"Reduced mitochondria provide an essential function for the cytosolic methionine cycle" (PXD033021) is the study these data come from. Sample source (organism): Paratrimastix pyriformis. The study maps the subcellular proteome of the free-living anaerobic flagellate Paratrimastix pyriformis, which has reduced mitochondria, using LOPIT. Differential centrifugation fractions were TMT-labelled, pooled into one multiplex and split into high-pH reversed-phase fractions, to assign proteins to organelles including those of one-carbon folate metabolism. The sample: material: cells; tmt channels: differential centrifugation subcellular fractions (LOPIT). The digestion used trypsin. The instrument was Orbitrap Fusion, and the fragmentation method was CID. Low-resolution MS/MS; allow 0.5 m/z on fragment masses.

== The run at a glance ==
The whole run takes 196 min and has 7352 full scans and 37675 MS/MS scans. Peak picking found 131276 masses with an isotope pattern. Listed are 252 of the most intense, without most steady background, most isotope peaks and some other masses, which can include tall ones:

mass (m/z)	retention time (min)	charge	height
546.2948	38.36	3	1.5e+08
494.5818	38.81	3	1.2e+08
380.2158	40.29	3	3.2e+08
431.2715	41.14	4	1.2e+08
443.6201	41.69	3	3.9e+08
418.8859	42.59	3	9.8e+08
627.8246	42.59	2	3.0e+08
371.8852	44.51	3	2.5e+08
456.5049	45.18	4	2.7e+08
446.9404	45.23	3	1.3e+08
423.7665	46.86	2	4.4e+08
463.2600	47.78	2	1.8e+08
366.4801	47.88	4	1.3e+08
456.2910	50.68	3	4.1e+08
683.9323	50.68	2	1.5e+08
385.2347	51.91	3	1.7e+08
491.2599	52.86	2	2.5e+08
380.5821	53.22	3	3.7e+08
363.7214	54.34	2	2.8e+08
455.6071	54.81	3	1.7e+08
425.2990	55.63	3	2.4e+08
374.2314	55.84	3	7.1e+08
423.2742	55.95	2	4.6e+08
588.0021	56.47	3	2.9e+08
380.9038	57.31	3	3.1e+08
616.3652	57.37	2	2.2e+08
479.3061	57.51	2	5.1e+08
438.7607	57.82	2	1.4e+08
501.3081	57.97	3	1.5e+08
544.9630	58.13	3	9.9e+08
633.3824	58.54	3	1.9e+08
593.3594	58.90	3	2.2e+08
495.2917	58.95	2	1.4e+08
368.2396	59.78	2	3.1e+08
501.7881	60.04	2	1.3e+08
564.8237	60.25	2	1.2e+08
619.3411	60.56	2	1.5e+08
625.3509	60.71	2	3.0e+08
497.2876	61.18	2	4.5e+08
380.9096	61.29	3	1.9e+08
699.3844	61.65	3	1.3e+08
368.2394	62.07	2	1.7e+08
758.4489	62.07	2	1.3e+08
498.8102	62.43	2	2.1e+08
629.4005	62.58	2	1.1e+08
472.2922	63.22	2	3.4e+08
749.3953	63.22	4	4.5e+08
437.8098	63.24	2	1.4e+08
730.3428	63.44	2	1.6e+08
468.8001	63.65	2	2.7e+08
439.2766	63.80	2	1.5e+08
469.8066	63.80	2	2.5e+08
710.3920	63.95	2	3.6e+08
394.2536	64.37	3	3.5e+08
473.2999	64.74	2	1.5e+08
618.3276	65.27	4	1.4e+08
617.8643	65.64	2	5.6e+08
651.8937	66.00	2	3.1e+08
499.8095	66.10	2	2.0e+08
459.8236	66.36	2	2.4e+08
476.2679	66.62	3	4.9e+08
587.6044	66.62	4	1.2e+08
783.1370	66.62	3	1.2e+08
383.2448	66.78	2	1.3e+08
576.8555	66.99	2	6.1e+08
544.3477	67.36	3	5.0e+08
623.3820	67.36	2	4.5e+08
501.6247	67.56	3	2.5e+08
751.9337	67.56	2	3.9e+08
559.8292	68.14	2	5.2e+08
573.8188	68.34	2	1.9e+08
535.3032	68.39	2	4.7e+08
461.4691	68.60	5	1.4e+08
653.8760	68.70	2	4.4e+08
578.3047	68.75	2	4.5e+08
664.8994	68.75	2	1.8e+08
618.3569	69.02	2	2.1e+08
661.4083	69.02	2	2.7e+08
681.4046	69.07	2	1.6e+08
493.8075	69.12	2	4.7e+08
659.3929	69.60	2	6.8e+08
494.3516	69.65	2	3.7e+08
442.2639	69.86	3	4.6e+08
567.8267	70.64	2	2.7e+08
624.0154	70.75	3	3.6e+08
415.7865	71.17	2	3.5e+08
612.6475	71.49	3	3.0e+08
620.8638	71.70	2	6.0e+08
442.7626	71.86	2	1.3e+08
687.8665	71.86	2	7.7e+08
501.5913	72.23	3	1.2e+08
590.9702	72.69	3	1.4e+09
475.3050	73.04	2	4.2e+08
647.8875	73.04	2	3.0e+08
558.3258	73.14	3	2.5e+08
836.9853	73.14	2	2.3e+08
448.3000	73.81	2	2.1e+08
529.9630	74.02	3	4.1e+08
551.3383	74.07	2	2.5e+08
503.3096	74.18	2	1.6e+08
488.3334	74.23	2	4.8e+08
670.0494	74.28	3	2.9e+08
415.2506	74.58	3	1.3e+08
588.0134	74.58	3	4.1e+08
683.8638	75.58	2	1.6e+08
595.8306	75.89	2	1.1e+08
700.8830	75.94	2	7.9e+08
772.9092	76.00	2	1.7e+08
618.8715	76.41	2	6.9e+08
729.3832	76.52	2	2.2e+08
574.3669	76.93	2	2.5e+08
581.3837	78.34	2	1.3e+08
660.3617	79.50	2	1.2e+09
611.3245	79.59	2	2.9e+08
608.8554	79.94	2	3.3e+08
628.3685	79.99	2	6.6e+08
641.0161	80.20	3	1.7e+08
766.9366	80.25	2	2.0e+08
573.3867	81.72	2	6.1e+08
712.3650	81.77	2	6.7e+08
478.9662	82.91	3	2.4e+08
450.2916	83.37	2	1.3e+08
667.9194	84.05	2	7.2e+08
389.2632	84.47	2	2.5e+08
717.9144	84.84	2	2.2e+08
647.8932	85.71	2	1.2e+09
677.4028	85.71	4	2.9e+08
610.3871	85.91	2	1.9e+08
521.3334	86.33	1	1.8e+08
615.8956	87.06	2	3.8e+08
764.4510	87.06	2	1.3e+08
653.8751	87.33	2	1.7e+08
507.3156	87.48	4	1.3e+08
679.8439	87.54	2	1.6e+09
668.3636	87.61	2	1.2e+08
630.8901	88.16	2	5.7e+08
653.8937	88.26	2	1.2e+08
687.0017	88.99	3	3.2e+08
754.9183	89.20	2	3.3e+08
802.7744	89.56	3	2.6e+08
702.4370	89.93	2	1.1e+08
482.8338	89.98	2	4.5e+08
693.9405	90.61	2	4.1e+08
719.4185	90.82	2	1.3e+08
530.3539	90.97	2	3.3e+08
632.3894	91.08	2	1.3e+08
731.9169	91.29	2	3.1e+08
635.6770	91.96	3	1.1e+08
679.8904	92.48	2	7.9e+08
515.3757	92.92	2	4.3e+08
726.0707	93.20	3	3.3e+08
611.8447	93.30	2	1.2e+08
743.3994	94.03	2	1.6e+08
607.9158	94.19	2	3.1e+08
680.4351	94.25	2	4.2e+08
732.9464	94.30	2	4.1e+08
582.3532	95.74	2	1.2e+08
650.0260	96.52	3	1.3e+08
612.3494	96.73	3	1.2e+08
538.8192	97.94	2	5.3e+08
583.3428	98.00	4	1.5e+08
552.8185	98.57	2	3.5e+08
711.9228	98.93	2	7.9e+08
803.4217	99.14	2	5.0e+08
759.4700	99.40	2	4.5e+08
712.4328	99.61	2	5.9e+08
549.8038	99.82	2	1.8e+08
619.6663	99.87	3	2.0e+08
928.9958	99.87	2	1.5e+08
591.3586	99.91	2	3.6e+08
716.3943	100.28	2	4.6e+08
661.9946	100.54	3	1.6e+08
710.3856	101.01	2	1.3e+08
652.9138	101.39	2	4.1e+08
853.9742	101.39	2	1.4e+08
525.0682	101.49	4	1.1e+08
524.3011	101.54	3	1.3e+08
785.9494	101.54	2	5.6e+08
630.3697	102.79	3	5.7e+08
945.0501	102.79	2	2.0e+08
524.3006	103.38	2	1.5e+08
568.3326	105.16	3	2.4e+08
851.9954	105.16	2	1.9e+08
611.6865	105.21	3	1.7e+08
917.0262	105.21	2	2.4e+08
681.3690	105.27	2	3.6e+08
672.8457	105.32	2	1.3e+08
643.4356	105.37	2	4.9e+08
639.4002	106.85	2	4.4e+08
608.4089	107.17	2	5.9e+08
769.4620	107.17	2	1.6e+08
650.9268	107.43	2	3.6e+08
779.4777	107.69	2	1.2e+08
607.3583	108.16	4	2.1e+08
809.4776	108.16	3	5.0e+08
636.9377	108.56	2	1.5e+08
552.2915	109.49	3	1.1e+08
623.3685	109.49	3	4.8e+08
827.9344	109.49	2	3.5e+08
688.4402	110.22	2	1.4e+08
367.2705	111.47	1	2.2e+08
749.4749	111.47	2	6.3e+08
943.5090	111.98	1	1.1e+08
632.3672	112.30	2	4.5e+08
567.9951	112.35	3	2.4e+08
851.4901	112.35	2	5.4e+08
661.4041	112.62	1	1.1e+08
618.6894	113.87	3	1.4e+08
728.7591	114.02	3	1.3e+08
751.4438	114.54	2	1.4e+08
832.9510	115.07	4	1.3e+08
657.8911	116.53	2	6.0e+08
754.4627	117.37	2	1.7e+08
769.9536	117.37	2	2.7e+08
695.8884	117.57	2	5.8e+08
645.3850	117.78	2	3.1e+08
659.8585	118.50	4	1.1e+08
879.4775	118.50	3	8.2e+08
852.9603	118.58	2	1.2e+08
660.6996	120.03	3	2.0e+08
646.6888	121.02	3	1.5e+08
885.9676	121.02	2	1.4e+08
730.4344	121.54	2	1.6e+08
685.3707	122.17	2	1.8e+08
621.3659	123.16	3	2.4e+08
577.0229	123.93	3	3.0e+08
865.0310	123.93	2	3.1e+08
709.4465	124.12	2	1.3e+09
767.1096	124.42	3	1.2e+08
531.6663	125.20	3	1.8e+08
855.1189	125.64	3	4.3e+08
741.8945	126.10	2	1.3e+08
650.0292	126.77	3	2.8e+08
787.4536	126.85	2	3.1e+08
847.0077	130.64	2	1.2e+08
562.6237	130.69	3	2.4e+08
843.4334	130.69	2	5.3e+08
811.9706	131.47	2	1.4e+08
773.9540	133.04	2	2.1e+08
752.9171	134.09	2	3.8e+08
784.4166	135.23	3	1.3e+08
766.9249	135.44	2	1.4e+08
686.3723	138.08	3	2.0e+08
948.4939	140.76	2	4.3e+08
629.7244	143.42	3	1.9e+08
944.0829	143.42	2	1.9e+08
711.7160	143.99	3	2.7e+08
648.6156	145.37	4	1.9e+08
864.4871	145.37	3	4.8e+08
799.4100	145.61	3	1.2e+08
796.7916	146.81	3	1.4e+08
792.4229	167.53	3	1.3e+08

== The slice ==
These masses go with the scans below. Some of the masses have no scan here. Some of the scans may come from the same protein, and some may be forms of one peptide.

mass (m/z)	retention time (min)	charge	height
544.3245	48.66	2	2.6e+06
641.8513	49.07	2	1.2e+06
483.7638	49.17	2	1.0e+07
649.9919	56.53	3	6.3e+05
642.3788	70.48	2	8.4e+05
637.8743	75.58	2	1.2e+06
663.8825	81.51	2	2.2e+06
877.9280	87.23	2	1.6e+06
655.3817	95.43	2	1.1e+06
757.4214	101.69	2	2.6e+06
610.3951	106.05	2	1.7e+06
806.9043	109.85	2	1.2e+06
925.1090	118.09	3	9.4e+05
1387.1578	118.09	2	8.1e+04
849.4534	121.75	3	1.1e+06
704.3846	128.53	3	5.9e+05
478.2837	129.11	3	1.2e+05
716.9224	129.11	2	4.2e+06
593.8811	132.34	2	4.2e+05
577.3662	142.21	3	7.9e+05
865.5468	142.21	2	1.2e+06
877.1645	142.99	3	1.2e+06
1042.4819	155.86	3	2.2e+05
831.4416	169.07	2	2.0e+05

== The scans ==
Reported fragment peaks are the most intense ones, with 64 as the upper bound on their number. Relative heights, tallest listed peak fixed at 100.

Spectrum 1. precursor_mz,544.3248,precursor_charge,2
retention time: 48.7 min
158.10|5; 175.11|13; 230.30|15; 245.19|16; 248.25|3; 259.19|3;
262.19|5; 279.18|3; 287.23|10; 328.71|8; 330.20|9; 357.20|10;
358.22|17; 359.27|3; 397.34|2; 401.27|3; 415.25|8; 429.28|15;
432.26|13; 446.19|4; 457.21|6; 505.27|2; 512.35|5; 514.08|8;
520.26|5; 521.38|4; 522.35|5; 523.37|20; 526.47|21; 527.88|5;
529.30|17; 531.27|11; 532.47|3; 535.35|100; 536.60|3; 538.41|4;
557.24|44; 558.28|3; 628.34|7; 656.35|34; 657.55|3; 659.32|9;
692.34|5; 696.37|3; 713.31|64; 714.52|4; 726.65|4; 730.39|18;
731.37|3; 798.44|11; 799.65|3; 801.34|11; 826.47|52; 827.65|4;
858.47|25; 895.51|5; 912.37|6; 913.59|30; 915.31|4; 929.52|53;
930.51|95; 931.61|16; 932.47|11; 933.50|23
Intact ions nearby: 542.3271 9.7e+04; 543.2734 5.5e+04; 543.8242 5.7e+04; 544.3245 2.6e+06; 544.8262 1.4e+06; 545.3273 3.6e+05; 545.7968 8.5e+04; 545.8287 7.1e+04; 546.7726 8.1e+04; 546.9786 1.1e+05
What each peak is:
ion	m/z
y1	175.11
y2	262.19
y4	432.26
y5	531.27
y6	659.32
y7	730.39
y8	801.34
b1	287.23
b2	358.22
b3	429.28
b4	557.24
b5	656.35
b6	713.31
b7	826.47
b8	913.59
y1-NH3	158.10
y2-NH3	245.19
y3-H2O	357.20
y4-NH3	415.25
b6-NH3	696.37
b8-H2O	895.51
a1	259.19
a2	330.20
a4	529.30
a5	628.34
a7	798.44
prec-H2O²⁺	535.35
b2+i	359.27
b4+i	558.28
b5+i	657.55
y7+i	731.37
b7+i	827.65
Putative IDs:
* (tmt)-GAAQVGISR [0.99]
Source protein: Choice-of-anchor D domain (PAPYR_2452, A0ABQ8URC5)

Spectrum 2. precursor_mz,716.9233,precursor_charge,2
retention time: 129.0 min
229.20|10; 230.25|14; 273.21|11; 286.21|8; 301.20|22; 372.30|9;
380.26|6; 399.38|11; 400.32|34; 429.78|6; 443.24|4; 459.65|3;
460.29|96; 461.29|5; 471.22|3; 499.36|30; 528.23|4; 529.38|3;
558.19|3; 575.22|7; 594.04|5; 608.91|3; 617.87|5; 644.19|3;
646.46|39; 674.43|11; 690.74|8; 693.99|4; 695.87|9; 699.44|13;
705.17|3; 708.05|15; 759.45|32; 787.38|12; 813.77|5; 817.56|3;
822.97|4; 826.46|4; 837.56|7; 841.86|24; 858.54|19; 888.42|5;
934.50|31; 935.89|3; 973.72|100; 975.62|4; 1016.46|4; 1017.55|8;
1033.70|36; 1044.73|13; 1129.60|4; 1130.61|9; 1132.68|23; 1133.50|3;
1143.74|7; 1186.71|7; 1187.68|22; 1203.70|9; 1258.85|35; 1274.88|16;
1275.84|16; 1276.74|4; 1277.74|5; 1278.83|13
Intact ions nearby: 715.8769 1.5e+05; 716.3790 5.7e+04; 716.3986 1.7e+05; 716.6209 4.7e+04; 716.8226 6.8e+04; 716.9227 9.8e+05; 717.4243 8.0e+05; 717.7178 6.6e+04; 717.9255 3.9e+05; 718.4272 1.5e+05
What each peak is:
ion	m/z
y4	460.29
y5	575.22
y6	674.43
y7	787.38
y8	934.50
y9	1033.70
y10	1132.68
b1	301.20
b2	400.32
b3	499.36
b4	646.46
b5	759.45
b6	858.54
b7	973.72
b8	1044.73
b9	1143.74
b10	1258.85
y4-NH3	443.24
a1	273.21
a2	372.30
prec-H2O²⁺	708.05
y4+i	461.29
y10+i	1133.50
Putative IDs:
* (tmt)-AVVFIVDAVDR [0.99]
Source protein: GTP-binding protein SAR1B (PAPYR_4898, A0ABQ8ULI3)

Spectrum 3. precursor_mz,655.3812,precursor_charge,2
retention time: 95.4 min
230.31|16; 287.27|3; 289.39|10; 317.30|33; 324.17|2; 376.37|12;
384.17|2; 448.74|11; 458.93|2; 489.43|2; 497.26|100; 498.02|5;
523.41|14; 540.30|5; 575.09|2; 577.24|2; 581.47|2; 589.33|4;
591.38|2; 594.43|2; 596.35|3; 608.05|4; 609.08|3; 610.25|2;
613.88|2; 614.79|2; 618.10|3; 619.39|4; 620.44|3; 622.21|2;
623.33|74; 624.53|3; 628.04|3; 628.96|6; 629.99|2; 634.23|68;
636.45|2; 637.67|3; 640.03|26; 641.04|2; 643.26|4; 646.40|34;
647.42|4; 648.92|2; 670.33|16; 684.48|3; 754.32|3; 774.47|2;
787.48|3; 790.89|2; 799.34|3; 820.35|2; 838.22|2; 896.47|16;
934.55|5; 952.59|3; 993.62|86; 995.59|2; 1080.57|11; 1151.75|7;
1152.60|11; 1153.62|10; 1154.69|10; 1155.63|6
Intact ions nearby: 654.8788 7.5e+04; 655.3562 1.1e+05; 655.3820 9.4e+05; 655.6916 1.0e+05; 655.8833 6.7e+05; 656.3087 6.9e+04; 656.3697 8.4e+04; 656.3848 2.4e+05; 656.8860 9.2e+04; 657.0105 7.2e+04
What each peak is:
ion	m/z
y1	376.37
y2	523.41
y3	670.33
y5	896.47
y5²⁺	448.74
y6	993.62
y6²⁺	497.26
b1	317.30
b5	787.48
b6	934.55
a1	289.39
prec-H2O²⁺	646.40
Putative IDs:
* (tmt)-SPPEFFK(tmt) [0.95]
Source protein: Spermatogenesis-associated protein 4 (PAPYR_128, A0ABQ8UUY2)

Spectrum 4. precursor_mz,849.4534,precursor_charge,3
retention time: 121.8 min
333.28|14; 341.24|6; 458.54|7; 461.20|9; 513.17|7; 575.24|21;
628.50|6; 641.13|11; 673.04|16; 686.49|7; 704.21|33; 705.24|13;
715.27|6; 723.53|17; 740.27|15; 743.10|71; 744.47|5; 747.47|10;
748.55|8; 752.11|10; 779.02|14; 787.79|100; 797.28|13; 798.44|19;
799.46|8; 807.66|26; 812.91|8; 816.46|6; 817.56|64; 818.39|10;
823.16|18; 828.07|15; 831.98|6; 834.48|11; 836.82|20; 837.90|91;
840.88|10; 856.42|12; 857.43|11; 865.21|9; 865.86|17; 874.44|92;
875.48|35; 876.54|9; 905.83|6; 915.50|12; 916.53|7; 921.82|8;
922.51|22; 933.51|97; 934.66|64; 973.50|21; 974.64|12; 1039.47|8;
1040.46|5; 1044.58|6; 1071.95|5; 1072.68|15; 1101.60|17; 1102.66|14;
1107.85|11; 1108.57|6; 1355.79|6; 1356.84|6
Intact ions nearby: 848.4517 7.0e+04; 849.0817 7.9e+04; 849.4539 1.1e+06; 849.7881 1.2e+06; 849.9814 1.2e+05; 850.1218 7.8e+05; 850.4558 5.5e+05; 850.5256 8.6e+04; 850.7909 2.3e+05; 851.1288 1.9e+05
What each peak is:
ion	m/z
y3	333.28
y5	461.20
y6	575.24
y7	704.21
y8	817.56
y9	874.44
y10	973.50
y11	1044.58
y18²⁺	807.66
b4	747.47
b5	834.48
b6	933.51
b11²⁺	673.04
b13²⁺	752.11
b14²⁺	787.79
b15²⁺	836.82
b16²⁺	865.86
b17²⁺	922.51
b20²⁺	1071.95
b21²⁺	1107.85
y18-H2O²⁺	798.44
b5-H2O	816.46
b6-H2O	915.50
b13-H2O²⁺	743.10
b15-H2O²⁺	828.07
y16²⁺ or b12²⁺	723.53
y9-H2O or b16-H2O²⁺	856.42
y12 or b8	1101.60
y7+i	705.24
y8+i	818.39
y9+i	875.48
b6+i	934.66
y10+i	974.64
Putative IDs:
* (tmt)-LQYLSVPAGDATGAVGIENGAGTR [0.99]
Source protein: Choice-of-anchor D domain (PAPYR_2452, A0ABQ8URC5)

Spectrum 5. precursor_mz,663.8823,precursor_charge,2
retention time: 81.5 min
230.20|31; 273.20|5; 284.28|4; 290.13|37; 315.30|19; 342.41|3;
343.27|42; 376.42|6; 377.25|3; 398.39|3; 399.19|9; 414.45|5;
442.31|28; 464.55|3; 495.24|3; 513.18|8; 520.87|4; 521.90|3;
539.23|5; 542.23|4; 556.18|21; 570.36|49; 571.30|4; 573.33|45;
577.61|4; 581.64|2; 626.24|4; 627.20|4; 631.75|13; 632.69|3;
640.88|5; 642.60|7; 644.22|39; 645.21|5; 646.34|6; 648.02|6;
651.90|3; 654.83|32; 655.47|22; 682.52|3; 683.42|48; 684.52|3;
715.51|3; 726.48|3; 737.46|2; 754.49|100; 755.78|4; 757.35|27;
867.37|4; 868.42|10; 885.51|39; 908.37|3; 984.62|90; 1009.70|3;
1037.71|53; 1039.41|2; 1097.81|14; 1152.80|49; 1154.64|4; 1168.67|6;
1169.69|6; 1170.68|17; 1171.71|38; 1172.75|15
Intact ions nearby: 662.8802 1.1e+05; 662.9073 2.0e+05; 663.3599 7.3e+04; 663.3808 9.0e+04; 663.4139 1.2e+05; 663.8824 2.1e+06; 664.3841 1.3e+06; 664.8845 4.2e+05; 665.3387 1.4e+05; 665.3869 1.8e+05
What each peak is:
ion	m/z
y2	290.13
y5	573.33
y6	644.22
y7	757.35
y8	885.51
y9	984.62
b1	343.27
b2	442.31
b3	570.36
b4	683.42
b5	754.49
b8	1037.71
y2-NH3	273.20
y5-NH3	556.18
y6-H2O	626.24
y6-NH3	627.20
y8-H2O	867.37
y8-NH3	868.42
b5-NH3	737.46
a1	315.30
a2	414.45
a5	726.48
a8	1009.70
prec-H2O²⁺	654.83
b3+i	571.30
y6+i	645.21
b4+i	684.52
Putative IDs:
* (tmt)-IVQIAPGEDR [0.99]
Source protein: Uncharacterized protein (PAPYR_9182, A0ABQ8U935)

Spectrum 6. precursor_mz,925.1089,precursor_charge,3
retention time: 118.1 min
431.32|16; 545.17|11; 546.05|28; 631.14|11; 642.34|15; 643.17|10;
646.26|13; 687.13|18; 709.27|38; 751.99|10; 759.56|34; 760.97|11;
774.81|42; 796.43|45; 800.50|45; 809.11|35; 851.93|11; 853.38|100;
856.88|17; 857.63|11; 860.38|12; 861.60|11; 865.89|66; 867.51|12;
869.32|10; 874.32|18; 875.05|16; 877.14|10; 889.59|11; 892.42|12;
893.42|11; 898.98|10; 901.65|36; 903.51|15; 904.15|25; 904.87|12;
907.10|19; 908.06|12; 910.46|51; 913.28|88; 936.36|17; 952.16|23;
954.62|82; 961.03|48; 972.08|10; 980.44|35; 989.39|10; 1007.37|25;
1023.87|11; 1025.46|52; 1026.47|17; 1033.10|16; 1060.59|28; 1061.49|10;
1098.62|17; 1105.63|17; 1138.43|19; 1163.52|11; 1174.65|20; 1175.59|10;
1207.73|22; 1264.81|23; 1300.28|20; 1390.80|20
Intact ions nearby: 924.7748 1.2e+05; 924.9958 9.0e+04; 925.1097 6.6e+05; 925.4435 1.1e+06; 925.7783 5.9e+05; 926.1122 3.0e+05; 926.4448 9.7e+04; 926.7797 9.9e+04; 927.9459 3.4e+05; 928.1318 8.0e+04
What each peak is:
ion	m/z
y4	431.32
y6	709.27
y7	796.43
y8	853.38
y9	954.62
y10	1025.46
y11	1138.43
y16²⁺	800.50
y17²⁺	857.63
b3	545.17
b4	646.26
b5	759.56
b6	874.32
b7	1060.59
b8	1174.65
b10	1390.80
b12²⁺	774.81
b14²⁺	875.05
b15²⁺	910.46
b16²⁺	961.03
b17²⁺	989.39
b18²⁺	1033.10
b22²⁺	1264.81
b23²⁺	1300.28
b14-H2O²⁺	865.89
b15-H2O²⁺	901.65
b16-H2O²⁺	952.16
b17-H2O²⁺	980.44
y10+i	1026.47
b7+i	1061.49
b8+i	1175.59
Putative IDs:
* (tmt)-DVTTLDWNSEGTSLATGSYDGQAR [0.99]
Source protein: Transducin family protein / WD-40 repeat family protein (PAPYR_3834, A0ABQ8UMS8)

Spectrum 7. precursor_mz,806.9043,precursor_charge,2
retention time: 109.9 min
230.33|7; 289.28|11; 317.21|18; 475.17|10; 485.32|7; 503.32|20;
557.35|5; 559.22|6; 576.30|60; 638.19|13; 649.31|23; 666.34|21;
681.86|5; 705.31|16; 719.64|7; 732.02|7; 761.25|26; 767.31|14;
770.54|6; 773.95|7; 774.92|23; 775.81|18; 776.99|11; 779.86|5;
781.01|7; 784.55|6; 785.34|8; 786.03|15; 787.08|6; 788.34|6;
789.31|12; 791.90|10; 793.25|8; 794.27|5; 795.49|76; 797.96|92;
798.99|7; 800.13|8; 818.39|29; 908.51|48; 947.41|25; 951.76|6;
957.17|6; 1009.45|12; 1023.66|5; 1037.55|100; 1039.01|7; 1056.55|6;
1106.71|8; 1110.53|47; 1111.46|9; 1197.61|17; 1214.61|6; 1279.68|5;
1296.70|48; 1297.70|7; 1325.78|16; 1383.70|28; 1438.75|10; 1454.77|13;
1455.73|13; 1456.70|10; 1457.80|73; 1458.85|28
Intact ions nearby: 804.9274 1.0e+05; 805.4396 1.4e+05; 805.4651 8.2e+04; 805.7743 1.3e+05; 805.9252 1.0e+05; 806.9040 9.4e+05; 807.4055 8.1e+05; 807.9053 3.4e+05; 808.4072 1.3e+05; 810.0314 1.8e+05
What each peak is:
ion	m/z
y4	576.30
y5	705.31
y6	818.39
y7	947.41
y8	1110.53
y9	1296.70
b1	317.21
b2	503.32
b3	666.34
b4	795.49
b5	908.51
b6	1037.55
b7	1197.61
b9	1438.75
y4-NH3	559.22
y9-NH3	1279.68
b2-H2O	485.32
a1	289.28
a2	475.17
prec-H2O²⁺	797.96
y8+i	1111.46
Putative IDs:
* (tmt)-SWYELEC(cam)QLR [0.99]
Source protein: Uncharacterized protein (PAPYR_9182, A0ABQ8U935)

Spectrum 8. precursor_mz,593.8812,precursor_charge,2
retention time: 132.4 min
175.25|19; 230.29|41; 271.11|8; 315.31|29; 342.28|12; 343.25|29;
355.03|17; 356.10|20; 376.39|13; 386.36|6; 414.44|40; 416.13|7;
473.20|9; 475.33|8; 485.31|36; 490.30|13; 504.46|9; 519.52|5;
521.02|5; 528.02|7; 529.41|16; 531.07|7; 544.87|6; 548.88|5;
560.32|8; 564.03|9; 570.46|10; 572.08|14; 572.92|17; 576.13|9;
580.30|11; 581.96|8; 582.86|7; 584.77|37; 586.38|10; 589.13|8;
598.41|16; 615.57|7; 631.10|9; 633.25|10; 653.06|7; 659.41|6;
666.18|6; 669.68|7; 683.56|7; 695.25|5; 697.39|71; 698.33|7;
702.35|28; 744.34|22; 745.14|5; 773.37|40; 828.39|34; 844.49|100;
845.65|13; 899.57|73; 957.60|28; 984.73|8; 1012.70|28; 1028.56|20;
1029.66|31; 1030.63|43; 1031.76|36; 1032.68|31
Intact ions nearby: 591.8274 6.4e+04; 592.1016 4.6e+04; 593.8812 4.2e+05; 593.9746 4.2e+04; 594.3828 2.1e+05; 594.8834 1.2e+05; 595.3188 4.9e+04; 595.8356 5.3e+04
What each peak is:
ion	m/z
y1	175.25
y4	490.30
y6	702.35
y7	773.37
y8	844.49
b1	343.25
b2	414.44
b3	485.31
b4	598.41
b5	697.39
b6	828.39
b7	899.57
b8	1012.70
y2-NH3	271.11
y3-NH3	342.28
y4-NH3	473.20
b4-H2O	580.30
a1	315.31
a2	386.36
a8	984.73
prec-H2O²⁺	584.77
b5+i	698.33
y8+i	845.65
Putative IDs:
* (tmt)-LAALVMAIR [0.99]
Source protein: Spermatogenesis-associated protein 4 (PAPYR_128, A0ABQ8UUY2)

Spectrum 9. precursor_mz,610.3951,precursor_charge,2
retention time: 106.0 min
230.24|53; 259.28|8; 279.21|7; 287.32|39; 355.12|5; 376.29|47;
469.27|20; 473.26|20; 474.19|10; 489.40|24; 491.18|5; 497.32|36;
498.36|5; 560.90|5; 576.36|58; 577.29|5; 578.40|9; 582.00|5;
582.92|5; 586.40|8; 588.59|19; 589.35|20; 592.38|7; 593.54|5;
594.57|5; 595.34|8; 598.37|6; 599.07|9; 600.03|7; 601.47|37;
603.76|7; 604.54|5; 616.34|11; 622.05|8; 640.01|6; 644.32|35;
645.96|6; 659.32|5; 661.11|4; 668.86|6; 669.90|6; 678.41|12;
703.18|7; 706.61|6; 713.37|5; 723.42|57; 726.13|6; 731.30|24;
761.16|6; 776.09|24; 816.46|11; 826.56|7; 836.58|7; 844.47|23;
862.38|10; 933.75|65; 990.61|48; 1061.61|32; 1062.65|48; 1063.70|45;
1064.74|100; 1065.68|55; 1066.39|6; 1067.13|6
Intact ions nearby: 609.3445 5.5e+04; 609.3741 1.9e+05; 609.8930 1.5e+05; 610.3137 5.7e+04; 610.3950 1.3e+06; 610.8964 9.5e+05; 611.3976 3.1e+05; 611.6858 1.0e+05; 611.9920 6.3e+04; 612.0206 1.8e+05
What each peak is:
ion	m/z
y1	376.29
y2	489.40
y3	576.36
y4	723.42
y5	836.58
y6	933.75
b1	287.32
b3	497.32
b4	644.32
b5	731.30
b6	844.47
b5-H2O	713.37
b6-H2O	826.56
a1	259.28
a3	469.27
a4	616.34
a6	816.46
prec-H2O²⁺	601.47
b3+i	498.36
y3+i	577.29
Putative IDs:
* (tmt)-GPIFSLK(tmt) [0.99]
Source protein: Transducin family protein / WD-40 repeat family protein (PAPYR_3834, A0ABQ8UMS8)

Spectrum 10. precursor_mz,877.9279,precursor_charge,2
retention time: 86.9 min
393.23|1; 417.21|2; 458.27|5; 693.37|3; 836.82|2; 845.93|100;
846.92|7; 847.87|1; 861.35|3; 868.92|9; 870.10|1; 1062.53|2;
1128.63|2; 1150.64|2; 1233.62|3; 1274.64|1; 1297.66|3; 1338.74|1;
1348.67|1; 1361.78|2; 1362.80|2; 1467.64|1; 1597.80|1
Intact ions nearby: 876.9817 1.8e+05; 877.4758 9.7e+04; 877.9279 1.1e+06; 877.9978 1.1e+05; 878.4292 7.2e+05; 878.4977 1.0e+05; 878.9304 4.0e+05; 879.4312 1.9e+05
What each peak is:
ion	m/z
y3	417.21
y11	1297.66
b2	458.27
b10	1338.74
b11	1467.64
prec-H2O²⁺	868.92
Putative IDs:
* (tmt)-IDM(ox)PYAASEDELR [0.90]
Source protein: GTP-binding protein SAR1B (PAPYR_4898, A0ABQ8ULI3)

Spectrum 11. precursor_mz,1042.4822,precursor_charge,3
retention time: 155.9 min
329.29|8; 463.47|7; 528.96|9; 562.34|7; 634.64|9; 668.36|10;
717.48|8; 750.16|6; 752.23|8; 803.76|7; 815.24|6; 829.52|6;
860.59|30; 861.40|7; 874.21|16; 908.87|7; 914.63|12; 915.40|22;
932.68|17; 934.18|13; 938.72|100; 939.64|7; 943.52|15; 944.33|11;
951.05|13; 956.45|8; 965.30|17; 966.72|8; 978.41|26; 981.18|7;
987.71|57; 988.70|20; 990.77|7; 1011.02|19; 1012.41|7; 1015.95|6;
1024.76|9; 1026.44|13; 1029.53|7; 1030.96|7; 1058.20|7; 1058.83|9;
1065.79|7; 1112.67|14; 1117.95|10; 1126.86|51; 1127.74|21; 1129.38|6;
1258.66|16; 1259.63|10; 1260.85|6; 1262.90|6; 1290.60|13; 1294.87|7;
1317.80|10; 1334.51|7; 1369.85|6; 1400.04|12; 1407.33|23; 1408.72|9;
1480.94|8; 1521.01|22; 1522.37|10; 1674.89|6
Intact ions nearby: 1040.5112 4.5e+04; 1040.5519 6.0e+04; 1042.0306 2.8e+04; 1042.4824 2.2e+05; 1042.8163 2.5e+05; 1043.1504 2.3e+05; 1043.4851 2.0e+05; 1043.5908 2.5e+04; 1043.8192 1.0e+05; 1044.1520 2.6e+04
What each peak is:
ion	m/z
y7	874.21
y10	1334.51
y11²⁺	717.48
y13²⁺	803.76
y15²⁺	934.18
b1	329.29
b4	668.36
b6	943.52
b7²⁺	528.96
b9	1258.66
b15²⁺	965.30
b16²⁺	1058.20
b17²⁺	1126.86
b22²⁺	1407.33
b22³⁺	938.72
b23²⁺	1480.94
b23³⁺	987.71
y17-H2O²⁺	1026.44
b13-H2O	1674.89
b20³⁺ or y14²⁺	860.59
b6+i	944.33
b9+i	1259.63
Putative IDs:
* (tmt)-VPNQFQLSDFDGDVHWHPDDYAFF [0.99]
Source protein: Uncharacterized protein (PAPYR_6354, A0ABQ8UFN8)

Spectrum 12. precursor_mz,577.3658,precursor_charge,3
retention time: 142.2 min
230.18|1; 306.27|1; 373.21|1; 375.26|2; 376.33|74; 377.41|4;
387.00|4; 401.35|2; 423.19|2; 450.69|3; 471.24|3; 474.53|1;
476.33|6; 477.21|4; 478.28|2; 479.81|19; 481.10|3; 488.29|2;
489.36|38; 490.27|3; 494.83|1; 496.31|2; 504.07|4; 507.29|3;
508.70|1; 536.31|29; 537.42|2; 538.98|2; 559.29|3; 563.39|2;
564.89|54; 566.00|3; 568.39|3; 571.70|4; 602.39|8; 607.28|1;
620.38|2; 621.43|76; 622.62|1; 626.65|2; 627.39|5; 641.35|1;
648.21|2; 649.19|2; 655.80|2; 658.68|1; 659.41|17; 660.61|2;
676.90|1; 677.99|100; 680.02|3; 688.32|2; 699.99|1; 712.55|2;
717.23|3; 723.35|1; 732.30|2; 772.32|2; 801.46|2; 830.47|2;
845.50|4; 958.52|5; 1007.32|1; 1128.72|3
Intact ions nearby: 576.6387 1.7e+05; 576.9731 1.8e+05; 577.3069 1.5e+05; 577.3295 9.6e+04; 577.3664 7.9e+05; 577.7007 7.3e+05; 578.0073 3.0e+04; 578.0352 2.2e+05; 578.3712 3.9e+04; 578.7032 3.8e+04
What each peak is:
ion	m/z
y1	376.33
y2	489.36
y3	602.39
y4	659.41
y5²⁺	387.00
b5	732.30
b6	845.50
b6²⁺	423.19
b7	958.52
b7²⁺	479.81
b8²⁺	536.31
b9	1128.72
b9²⁺	564.89
b10²⁺	621.43
b11²⁺	677.99
y1+i	377.41
y2+i	490.27
y4+i	660.61
Putative IDs:
* (tmt)-TAQSDILLGLLK(tmt) [0.99]
Source protein: RNA helicase (PAPYR_2425, A0ABQ8UQD0)

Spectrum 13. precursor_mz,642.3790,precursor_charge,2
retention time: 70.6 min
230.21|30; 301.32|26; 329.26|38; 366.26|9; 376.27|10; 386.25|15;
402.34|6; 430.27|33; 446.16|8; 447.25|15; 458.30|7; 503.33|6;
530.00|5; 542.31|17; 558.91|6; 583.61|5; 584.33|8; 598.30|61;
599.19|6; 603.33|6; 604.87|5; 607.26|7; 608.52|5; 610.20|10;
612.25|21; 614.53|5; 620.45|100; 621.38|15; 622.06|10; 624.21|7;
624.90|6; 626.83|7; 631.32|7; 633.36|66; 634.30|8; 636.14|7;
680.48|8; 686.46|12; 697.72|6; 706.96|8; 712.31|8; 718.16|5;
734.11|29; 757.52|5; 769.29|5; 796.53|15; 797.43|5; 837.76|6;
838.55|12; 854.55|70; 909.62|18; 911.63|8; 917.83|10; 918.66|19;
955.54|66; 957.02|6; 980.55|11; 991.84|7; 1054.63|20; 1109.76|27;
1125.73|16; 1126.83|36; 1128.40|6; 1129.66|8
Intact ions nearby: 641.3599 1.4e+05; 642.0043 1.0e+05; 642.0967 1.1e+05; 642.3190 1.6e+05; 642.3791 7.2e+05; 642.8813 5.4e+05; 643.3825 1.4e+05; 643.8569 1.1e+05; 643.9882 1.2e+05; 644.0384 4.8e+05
What each peak is:
ion	m/z
y6	686.46
y7	757.52
y8	854.55
y9	955.54
b1	329.26
b2	430.27
b4	598.30
b6	796.53
b7	909.62
b8	980.55
b9	1109.76
a1	301.32
a2	402.34
prec-H2O²⁺	633.36
b4+i	599.19
b6+i	797.43
Putative IDs:
* (tmt)-VTPAPTLAER [0.99]
Source protein: Choice-of-anchor D domain (PAPYR_2452, A0ABQ8URC5)

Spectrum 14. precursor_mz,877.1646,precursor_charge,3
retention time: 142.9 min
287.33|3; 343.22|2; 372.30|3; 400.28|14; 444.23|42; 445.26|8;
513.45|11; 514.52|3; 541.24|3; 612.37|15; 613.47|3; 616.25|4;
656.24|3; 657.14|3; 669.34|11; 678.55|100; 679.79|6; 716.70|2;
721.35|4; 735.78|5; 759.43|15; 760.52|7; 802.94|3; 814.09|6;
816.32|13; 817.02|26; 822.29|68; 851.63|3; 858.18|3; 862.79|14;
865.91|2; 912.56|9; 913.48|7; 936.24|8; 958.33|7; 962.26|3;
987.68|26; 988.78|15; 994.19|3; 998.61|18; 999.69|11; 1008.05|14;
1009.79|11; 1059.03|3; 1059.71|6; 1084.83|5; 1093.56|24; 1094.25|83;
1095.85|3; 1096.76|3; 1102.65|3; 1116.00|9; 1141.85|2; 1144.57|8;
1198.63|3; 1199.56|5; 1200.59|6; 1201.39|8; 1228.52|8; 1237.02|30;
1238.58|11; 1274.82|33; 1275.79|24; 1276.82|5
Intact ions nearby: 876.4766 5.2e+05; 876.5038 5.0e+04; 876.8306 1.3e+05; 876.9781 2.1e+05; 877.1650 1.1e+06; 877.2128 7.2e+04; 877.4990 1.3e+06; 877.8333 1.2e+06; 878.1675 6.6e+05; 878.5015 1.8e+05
What each peak is:
ion	m/z
y3	343.22
y4	444.23
y6	616.25
y9	998.61
y10²⁺	678.55
y13²⁺	822.29
y15²⁺	936.24
y16²⁺	1009.79
y17²⁺	1059.03
y18²⁺	1116.00
b1	287.33
b2	400.28
b3	513.45
b4	612.37
b5	759.43
b7	987.68
b10	1274.82
b11²⁺	816.32
b13²⁺	958.33
b14²⁺	1008.05
b16²⁺	1093.56
y5-H2O	541.24
y10-H2O²⁺	669.34
a2	372.30
y4+i	445.26
b3+i	514.52
b4+i	613.47
b5+i	760.52
b7+i	988.78
y9+i	999.69
b10+i	1275.79
Putative IDs:
* (tmt)-GLIVFLDTADK(tmt)PWVGDTPAR [0.99]
Source protein: Choice-of-anchor D domain (PAPYR_2452, A0ABQ8URC5)

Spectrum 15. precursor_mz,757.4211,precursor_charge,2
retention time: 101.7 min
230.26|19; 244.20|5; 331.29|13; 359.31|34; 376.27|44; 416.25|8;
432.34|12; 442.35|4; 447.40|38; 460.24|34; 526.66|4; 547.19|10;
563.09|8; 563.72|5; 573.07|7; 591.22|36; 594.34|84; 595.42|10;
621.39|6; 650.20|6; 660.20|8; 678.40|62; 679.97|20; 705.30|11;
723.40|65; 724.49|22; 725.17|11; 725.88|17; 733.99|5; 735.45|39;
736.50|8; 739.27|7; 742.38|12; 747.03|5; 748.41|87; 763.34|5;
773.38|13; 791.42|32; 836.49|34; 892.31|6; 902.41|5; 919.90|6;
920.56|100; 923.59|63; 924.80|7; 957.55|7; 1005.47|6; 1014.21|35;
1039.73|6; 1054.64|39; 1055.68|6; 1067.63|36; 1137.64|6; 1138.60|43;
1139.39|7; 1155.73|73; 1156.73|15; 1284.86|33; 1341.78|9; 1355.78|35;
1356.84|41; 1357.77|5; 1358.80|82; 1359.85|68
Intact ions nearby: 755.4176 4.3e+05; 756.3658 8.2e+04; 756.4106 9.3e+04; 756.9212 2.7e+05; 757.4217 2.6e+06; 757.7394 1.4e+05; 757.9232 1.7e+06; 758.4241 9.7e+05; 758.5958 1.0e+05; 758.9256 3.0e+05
What each peak is:
ion	m/z
y1	376.27
y2	447.40
y3	594.34
y4	723.40
y5	836.49
y6	923.59
y7	1054.64
y8	1155.73
b1	359.31
b2	460.24
b3	591.22
b4	678.40
b5	791.42
b6	920.56
b7	1067.63
b8	1138.60
y8-H2O	1137.64
b2-H2O	442.35
b4-H2O	660.20
b5-H2O	773.38
b6-H2O	902.41
a1	331.29
a2	432.34
prec-H2O²⁺	748.41
y3+i	595.42
y4+i	724.49
y7+i	1055.68
y8+i	1156.73
Putative IDs:
* (tmt)-ETMSLEFAK(tmt) [0.99]
Source protein: Uncharacterized protein (PAPYR_6354, A0ABQ8UFN8)

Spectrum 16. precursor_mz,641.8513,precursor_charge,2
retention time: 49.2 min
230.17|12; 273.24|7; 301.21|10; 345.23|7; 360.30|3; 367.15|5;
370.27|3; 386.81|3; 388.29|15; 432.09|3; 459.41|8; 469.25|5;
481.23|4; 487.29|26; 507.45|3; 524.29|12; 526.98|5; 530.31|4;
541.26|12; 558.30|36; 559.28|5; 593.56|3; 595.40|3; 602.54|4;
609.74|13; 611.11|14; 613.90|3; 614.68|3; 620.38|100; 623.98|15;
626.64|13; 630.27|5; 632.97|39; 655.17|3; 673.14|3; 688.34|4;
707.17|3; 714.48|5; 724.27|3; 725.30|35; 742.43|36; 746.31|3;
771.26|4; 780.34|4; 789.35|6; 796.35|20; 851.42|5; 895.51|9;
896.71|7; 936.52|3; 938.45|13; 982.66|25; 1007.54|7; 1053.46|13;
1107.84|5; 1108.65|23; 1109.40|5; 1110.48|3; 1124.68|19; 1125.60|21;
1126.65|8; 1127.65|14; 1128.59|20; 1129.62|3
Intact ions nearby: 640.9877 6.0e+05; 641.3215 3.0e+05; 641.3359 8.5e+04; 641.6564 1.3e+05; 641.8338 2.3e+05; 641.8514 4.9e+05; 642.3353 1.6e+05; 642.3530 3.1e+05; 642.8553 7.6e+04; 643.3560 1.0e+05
What each peak is:
ion	m/z
y5	541.26
y7	725.30
y8	796.35
y9	895.51
y10	982.66
b1	301.21
b2	388.29
b3	487.29
b4	558.30
b6	742.43
b10	1108.65
y5-NH3	524.29
b3-H2O	469.25
a1	273.24
a2	360.30
a3	459.41
a4	530.31
a6	714.48
prec-H2O²⁺	632.97
b4+i	559.28
y9+i	896.71
Putative IDs:
* (tmt)-ASVAPSPGPDR [0.99]
Source protein: Choice-of-anchor D domain (PAPYR_2452, A0ABQ8URC5)

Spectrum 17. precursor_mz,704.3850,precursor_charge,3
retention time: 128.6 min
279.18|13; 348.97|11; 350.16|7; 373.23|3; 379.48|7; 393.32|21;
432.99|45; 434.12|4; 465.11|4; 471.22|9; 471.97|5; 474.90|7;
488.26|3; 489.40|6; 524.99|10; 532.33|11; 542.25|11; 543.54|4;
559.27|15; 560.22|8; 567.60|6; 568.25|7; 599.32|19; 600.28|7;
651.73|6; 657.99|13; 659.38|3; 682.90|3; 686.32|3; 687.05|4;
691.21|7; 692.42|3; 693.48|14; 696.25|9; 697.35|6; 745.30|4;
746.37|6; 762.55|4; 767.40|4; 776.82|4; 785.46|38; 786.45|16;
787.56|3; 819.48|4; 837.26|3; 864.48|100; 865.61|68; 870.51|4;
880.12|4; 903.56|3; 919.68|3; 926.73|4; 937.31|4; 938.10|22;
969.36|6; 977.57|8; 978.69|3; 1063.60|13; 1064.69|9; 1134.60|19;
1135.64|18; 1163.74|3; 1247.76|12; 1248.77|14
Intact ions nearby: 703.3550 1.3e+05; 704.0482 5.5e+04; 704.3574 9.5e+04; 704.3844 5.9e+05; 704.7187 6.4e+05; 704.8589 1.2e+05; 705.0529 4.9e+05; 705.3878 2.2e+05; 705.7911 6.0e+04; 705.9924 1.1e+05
What each peak is:
ion	m/z
y3	373.23
y4	559.27
y5	696.25
y5²⁺	348.97
y7	864.48
y7²⁺	432.99
y8	977.57
y8²⁺	489.40
y9²⁺	524.99
y10	1163.74
b2	471.22
b4	599.32
b5²⁺	393.32
b7	1063.60
b7²⁺	532.33
b8	1134.60
b9	1247.76
b14²⁺	919.68
b3 or y4-NH3	542.25
b5 or y13²⁺	785.46
y4+i	560.22
b4+i	600.28
y7+i	865.61
y8+i	978.69
b7+i	1064.69
Putative IDs:
* (tmt)-QIAGWYDALPAHWVVR [0.99]
Source protein: Choice-of-anchor D domain (PAPYR_2452, A0ABQ8URC5)

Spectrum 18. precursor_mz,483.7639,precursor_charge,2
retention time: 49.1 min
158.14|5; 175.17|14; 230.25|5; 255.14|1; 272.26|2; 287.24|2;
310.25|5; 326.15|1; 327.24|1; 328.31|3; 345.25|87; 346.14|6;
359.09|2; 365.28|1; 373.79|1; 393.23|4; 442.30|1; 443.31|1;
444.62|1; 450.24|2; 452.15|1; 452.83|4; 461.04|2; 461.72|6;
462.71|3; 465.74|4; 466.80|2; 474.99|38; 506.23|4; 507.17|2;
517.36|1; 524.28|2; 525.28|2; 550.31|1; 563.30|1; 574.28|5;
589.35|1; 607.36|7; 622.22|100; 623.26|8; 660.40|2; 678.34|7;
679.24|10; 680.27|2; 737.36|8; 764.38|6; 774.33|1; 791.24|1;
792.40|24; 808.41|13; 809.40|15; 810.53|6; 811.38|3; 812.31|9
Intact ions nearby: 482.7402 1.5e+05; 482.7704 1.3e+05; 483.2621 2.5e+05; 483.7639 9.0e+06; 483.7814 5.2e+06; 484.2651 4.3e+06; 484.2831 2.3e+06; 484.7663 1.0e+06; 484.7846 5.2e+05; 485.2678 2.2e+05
What each peak is:
ion	m/z
y1	175.17
y3	345.25
b4	622.22
b5	679.24
b6	792.40
y1-NH3	158.14
y3-NH3	328.31
a6	764.38
prec-H2O²⁺	474.99
b4+i	623.26
b5+i	680.27
Putative IDs:
* (tmt)-GYGDGLR [0.99]
Source protein: GTP-binding protein SAR1B (PAPYR_4898, A0ABQ8ULI3)

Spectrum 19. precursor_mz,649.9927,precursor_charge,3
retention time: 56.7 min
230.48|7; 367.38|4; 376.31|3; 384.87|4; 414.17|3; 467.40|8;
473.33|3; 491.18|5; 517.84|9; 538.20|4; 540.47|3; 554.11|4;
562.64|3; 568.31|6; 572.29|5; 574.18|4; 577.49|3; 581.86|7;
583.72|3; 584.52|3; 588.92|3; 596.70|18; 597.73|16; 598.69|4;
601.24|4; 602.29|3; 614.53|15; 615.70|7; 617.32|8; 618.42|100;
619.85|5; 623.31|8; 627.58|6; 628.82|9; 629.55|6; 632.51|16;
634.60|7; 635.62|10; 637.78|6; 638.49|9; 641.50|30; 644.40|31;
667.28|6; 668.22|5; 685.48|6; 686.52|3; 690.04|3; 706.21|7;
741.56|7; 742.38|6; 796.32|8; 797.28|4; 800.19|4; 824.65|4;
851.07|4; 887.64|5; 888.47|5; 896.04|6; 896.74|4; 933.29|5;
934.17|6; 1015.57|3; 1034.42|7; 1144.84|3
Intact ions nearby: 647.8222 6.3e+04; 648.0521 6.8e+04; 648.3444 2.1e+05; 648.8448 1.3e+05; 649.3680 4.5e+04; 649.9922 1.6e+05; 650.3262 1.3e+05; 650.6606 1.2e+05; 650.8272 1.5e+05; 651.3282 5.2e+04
What each peak is:
ion	m/z
y4	538.20
y5	667.28
y6	796.32
y8	1034.42
y8²⁺	517.84
y9²⁺	581.86
y14²⁺	824.65
b4	614.53
b5	685.48
b8	1015.57
b10²⁺	641.50
b12²⁺	741.56
b14²⁺	887.64
y10-H2O²⁺	623.31
y10²⁺ or b10-H2O²⁺	632.51
prec-H2O³⁺	644.40
b4+i	615.70
b5+i	686.52
y6+i	797.28
Putative IDs:
* (tmt)-ALAEATQTHEEAYER [0.99]
Source protein: Uncharacterized protein (PAPYR_10412, A0ABQ8UB09)

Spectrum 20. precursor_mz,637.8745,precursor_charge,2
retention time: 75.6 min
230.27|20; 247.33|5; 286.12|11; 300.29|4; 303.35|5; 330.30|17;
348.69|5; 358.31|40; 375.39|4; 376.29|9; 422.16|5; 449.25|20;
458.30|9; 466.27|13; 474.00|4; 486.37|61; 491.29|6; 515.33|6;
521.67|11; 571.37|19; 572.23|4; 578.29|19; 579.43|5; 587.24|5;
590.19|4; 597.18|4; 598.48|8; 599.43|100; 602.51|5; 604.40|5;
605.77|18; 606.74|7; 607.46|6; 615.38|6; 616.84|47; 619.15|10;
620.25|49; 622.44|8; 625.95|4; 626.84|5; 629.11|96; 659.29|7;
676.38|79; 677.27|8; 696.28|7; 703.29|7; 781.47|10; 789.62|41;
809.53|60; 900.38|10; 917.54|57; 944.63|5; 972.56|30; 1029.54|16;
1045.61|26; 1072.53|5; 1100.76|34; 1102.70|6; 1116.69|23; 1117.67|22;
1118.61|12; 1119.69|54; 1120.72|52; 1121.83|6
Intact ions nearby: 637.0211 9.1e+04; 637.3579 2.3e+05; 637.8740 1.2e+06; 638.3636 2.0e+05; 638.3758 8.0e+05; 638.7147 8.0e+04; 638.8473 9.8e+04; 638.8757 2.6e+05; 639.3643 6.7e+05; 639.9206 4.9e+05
What each peak is:
ion	m/z
y3	303.35
y4	466.27
y6	676.38
y7	789.62
y8	917.54
b1	358.31
b2	486.37
b3	599.43
b5	809.53
b6	972.56
b7	1029.54
b8	1100.76
y3-NH3	286.12
y4-NH3	449.25
y6-NH3	659.29
a1	330.30
a2	458.30
a3	571.37
a6	944.63
prec-H2O²⁺	629.11
y6+i	677.27
Putative IDs:
* (tmt)-QQLPIYGAR [0.99]
Source protein: RNA helicase (PAPYR_2425, A0ABQ8UQD0)

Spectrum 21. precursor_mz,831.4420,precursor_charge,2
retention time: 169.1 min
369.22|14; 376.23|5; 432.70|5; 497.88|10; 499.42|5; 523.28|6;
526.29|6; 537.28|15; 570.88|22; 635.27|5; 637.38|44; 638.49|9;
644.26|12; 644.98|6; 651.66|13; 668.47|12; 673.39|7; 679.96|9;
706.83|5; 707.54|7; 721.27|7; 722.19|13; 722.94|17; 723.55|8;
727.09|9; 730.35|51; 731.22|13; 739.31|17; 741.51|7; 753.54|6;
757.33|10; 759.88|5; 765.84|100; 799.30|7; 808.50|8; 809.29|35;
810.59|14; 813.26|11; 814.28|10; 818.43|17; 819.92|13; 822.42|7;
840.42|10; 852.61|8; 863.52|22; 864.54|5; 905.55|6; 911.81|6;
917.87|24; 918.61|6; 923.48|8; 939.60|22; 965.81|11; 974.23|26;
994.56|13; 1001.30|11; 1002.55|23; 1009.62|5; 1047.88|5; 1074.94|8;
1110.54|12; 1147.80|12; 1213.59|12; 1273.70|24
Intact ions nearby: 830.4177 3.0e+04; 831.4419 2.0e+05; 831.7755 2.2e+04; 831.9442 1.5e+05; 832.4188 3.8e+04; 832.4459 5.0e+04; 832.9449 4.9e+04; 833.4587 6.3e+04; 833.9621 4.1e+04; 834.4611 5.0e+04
What each peak is:
ion	m/z
y6	723.55
y7	852.61
y8	923.48
y9	994.56
b4	668.47
b5	739.31
b6	810.59
b7	939.60
b9	1110.54
b10	1273.70
y8-H2O	905.55
b3-H2O	537.28
prec-H2O²⁺	822.42
Putative IDs:
* (tmt)-IDPLAAEGNYWAL [0.90]
Source protein: Choice-of-anchor D domain (PAPYR_2452, A0ABQ8URC5)

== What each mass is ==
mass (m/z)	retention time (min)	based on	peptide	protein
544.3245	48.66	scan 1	(tmt)-GAAQVGISR	Choice-of-anchor D domain (A0ABQ8URC5)
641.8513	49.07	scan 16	(tmt)-ASVAPSPGPDR	Choice-of-anchor D domain (A0ABQ8URC5)
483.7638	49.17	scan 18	(tmt)-GYGDGLR	GTP-binding protein SAR1B (A0ABQ8ULI3)
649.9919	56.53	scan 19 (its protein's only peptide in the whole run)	(tmt)-ALAEATQTHEEAYER	Uncharacterized protein (A0ABQ8UB09) (rests on one peptide)
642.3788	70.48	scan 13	(tmt)-VTPAPTLAER	Choice-of-anchor D domain (A0ABQ8URC5)
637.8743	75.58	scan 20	(tmt)-QQLPIYGAR	RNA helicase (A0ABQ8UQD0)
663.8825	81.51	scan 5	(tmt)-IVQIAPGEDR	Uncharacterized protein (A0ABQ8U935)
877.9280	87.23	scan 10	(tmt)-IDM(ox)PYAASEDELR	GTP-binding protein SAR1B (A0ABQ8ULI3)
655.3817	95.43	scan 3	(tmt)-SPPEFFK(tmt)	Spermatogenesis-associated protein 4 (A0ABQ8UUY2)
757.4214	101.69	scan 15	(tmt)-ETMSLEFAK(tmt)	Uncharacterized protein (A0ABQ8UFN8)
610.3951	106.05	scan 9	(tmt)-GPIFSLK(tmt)	Transducin family protein / WD-40 repeat family protein (A0ABQ8UMS8)
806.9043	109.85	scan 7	(tmt)-SWYELEC(cam)QLR	Uncharacterized protein (A0ABQ8U935)
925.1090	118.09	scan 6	(tmt)-DVTTLDWNSEGTSLATGSYDGQAR	Transducin family protein / WD-40 repeat family protein (A0ABQ8UMS8)
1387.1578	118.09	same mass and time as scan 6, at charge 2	(tmt)-DVTTLDWNSEGTSLATGSYDGQAR	Transducin family protein / WD-40 repeat family protein (A0ABQ8UMS8)
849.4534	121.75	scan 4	(tmt)-LQYLSVPAGDATGAVGIENGAGTR	Choice-of-anchor D domain (A0ABQ8URC5)
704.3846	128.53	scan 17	(tmt)-QIAGWYDALPAHWVVR	Choice-of-anchor D domain (A0ABQ8URC5)
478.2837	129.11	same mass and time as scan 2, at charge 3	(tmt)-AVVFIVDAVDR	GTP-binding protein SAR1B (A0ABQ8ULI3)
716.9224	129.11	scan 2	(tmt)-AVVFIVDAVDR	GTP-binding protein SAR1B (A0ABQ8ULI3)
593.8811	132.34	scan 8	(tmt)-LAALVMAIR	Spermatogenesis-associated protein 4 (A0ABQ8UUY2)
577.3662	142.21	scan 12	(tmt)-TAQSDILLGLLK(tmt)	RNA helicase (A0ABQ8UQD0)
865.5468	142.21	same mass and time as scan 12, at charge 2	(tmt)-TAQSDILLGLLK(tmt)	RNA helicase (A0ABQ8UQD0)
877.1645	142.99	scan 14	(tmt)-GLIVFLDTADK(tmt)PWVGDTPAR	Choice-of-anchor D domain (A0ABQ8URC5)
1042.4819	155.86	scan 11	(tmt)-VPNQFQLSDFDGDVHWHPDDYAFF	Uncharacterized protein (A0ABQ8UFN8)
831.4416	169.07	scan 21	(tmt)-IDPLAAEGNYWAL	Choice-of-anchor D domain (A0ABQ8URC5)

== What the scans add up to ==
- Scans 1, 4, 13, 14, 16, 17 and 21: 7 peptides of Choice-of-anchor D domain (PAPYR_2452, A0ABQ8URC5). These scans cover residues 434-462, 629-644, 1654-1663, 1804-1827, 1994-2006 and 2800-2810 of its 2863 residues.
- Scans 2, 10 and 18: 3 peptides of GTP-binding protein SAR1B (PAPYR_4898, A0ABQ8ULI3). These scans cover residues 113-123, 154-166 and 201-207 of its 213 residues.
- Scans 3 and 8: 2 peptides of Spermatogenesis-associated protein 4 (PAPYR_128, A0ABQ8UUY2). These scans cover residues 293-299 and 362-370 of its 399 residues.
- Scans 5 and 7: 2 peptides of Uncharacterized protein (PAPYR_9182, A0ABQ8U935). These scans cover residues 521-530 and 647-656 of its 747 residues.
- Scans 6 and 9: 2 peptides of Transducin family protein / WD-40 repeat family protein (PAPYR_3834, A0ABQ8UMS8). These scans cover residues 252-275 and 292-298 of its 538 residues.
- Scans 11 and 15: 2 peptides of Uncharacterized protein (PAPYR_6354, A0ABQ8UFN8). These scans cover residues 166-189 and 273-281 of its 345 residues.
- Scans 12 and 20: 2 peptides of RNA helicase (PAPYR_2425, A0ABQ8UQD0). These scans cover residues 46-54 and 183-194 of its 922 residues.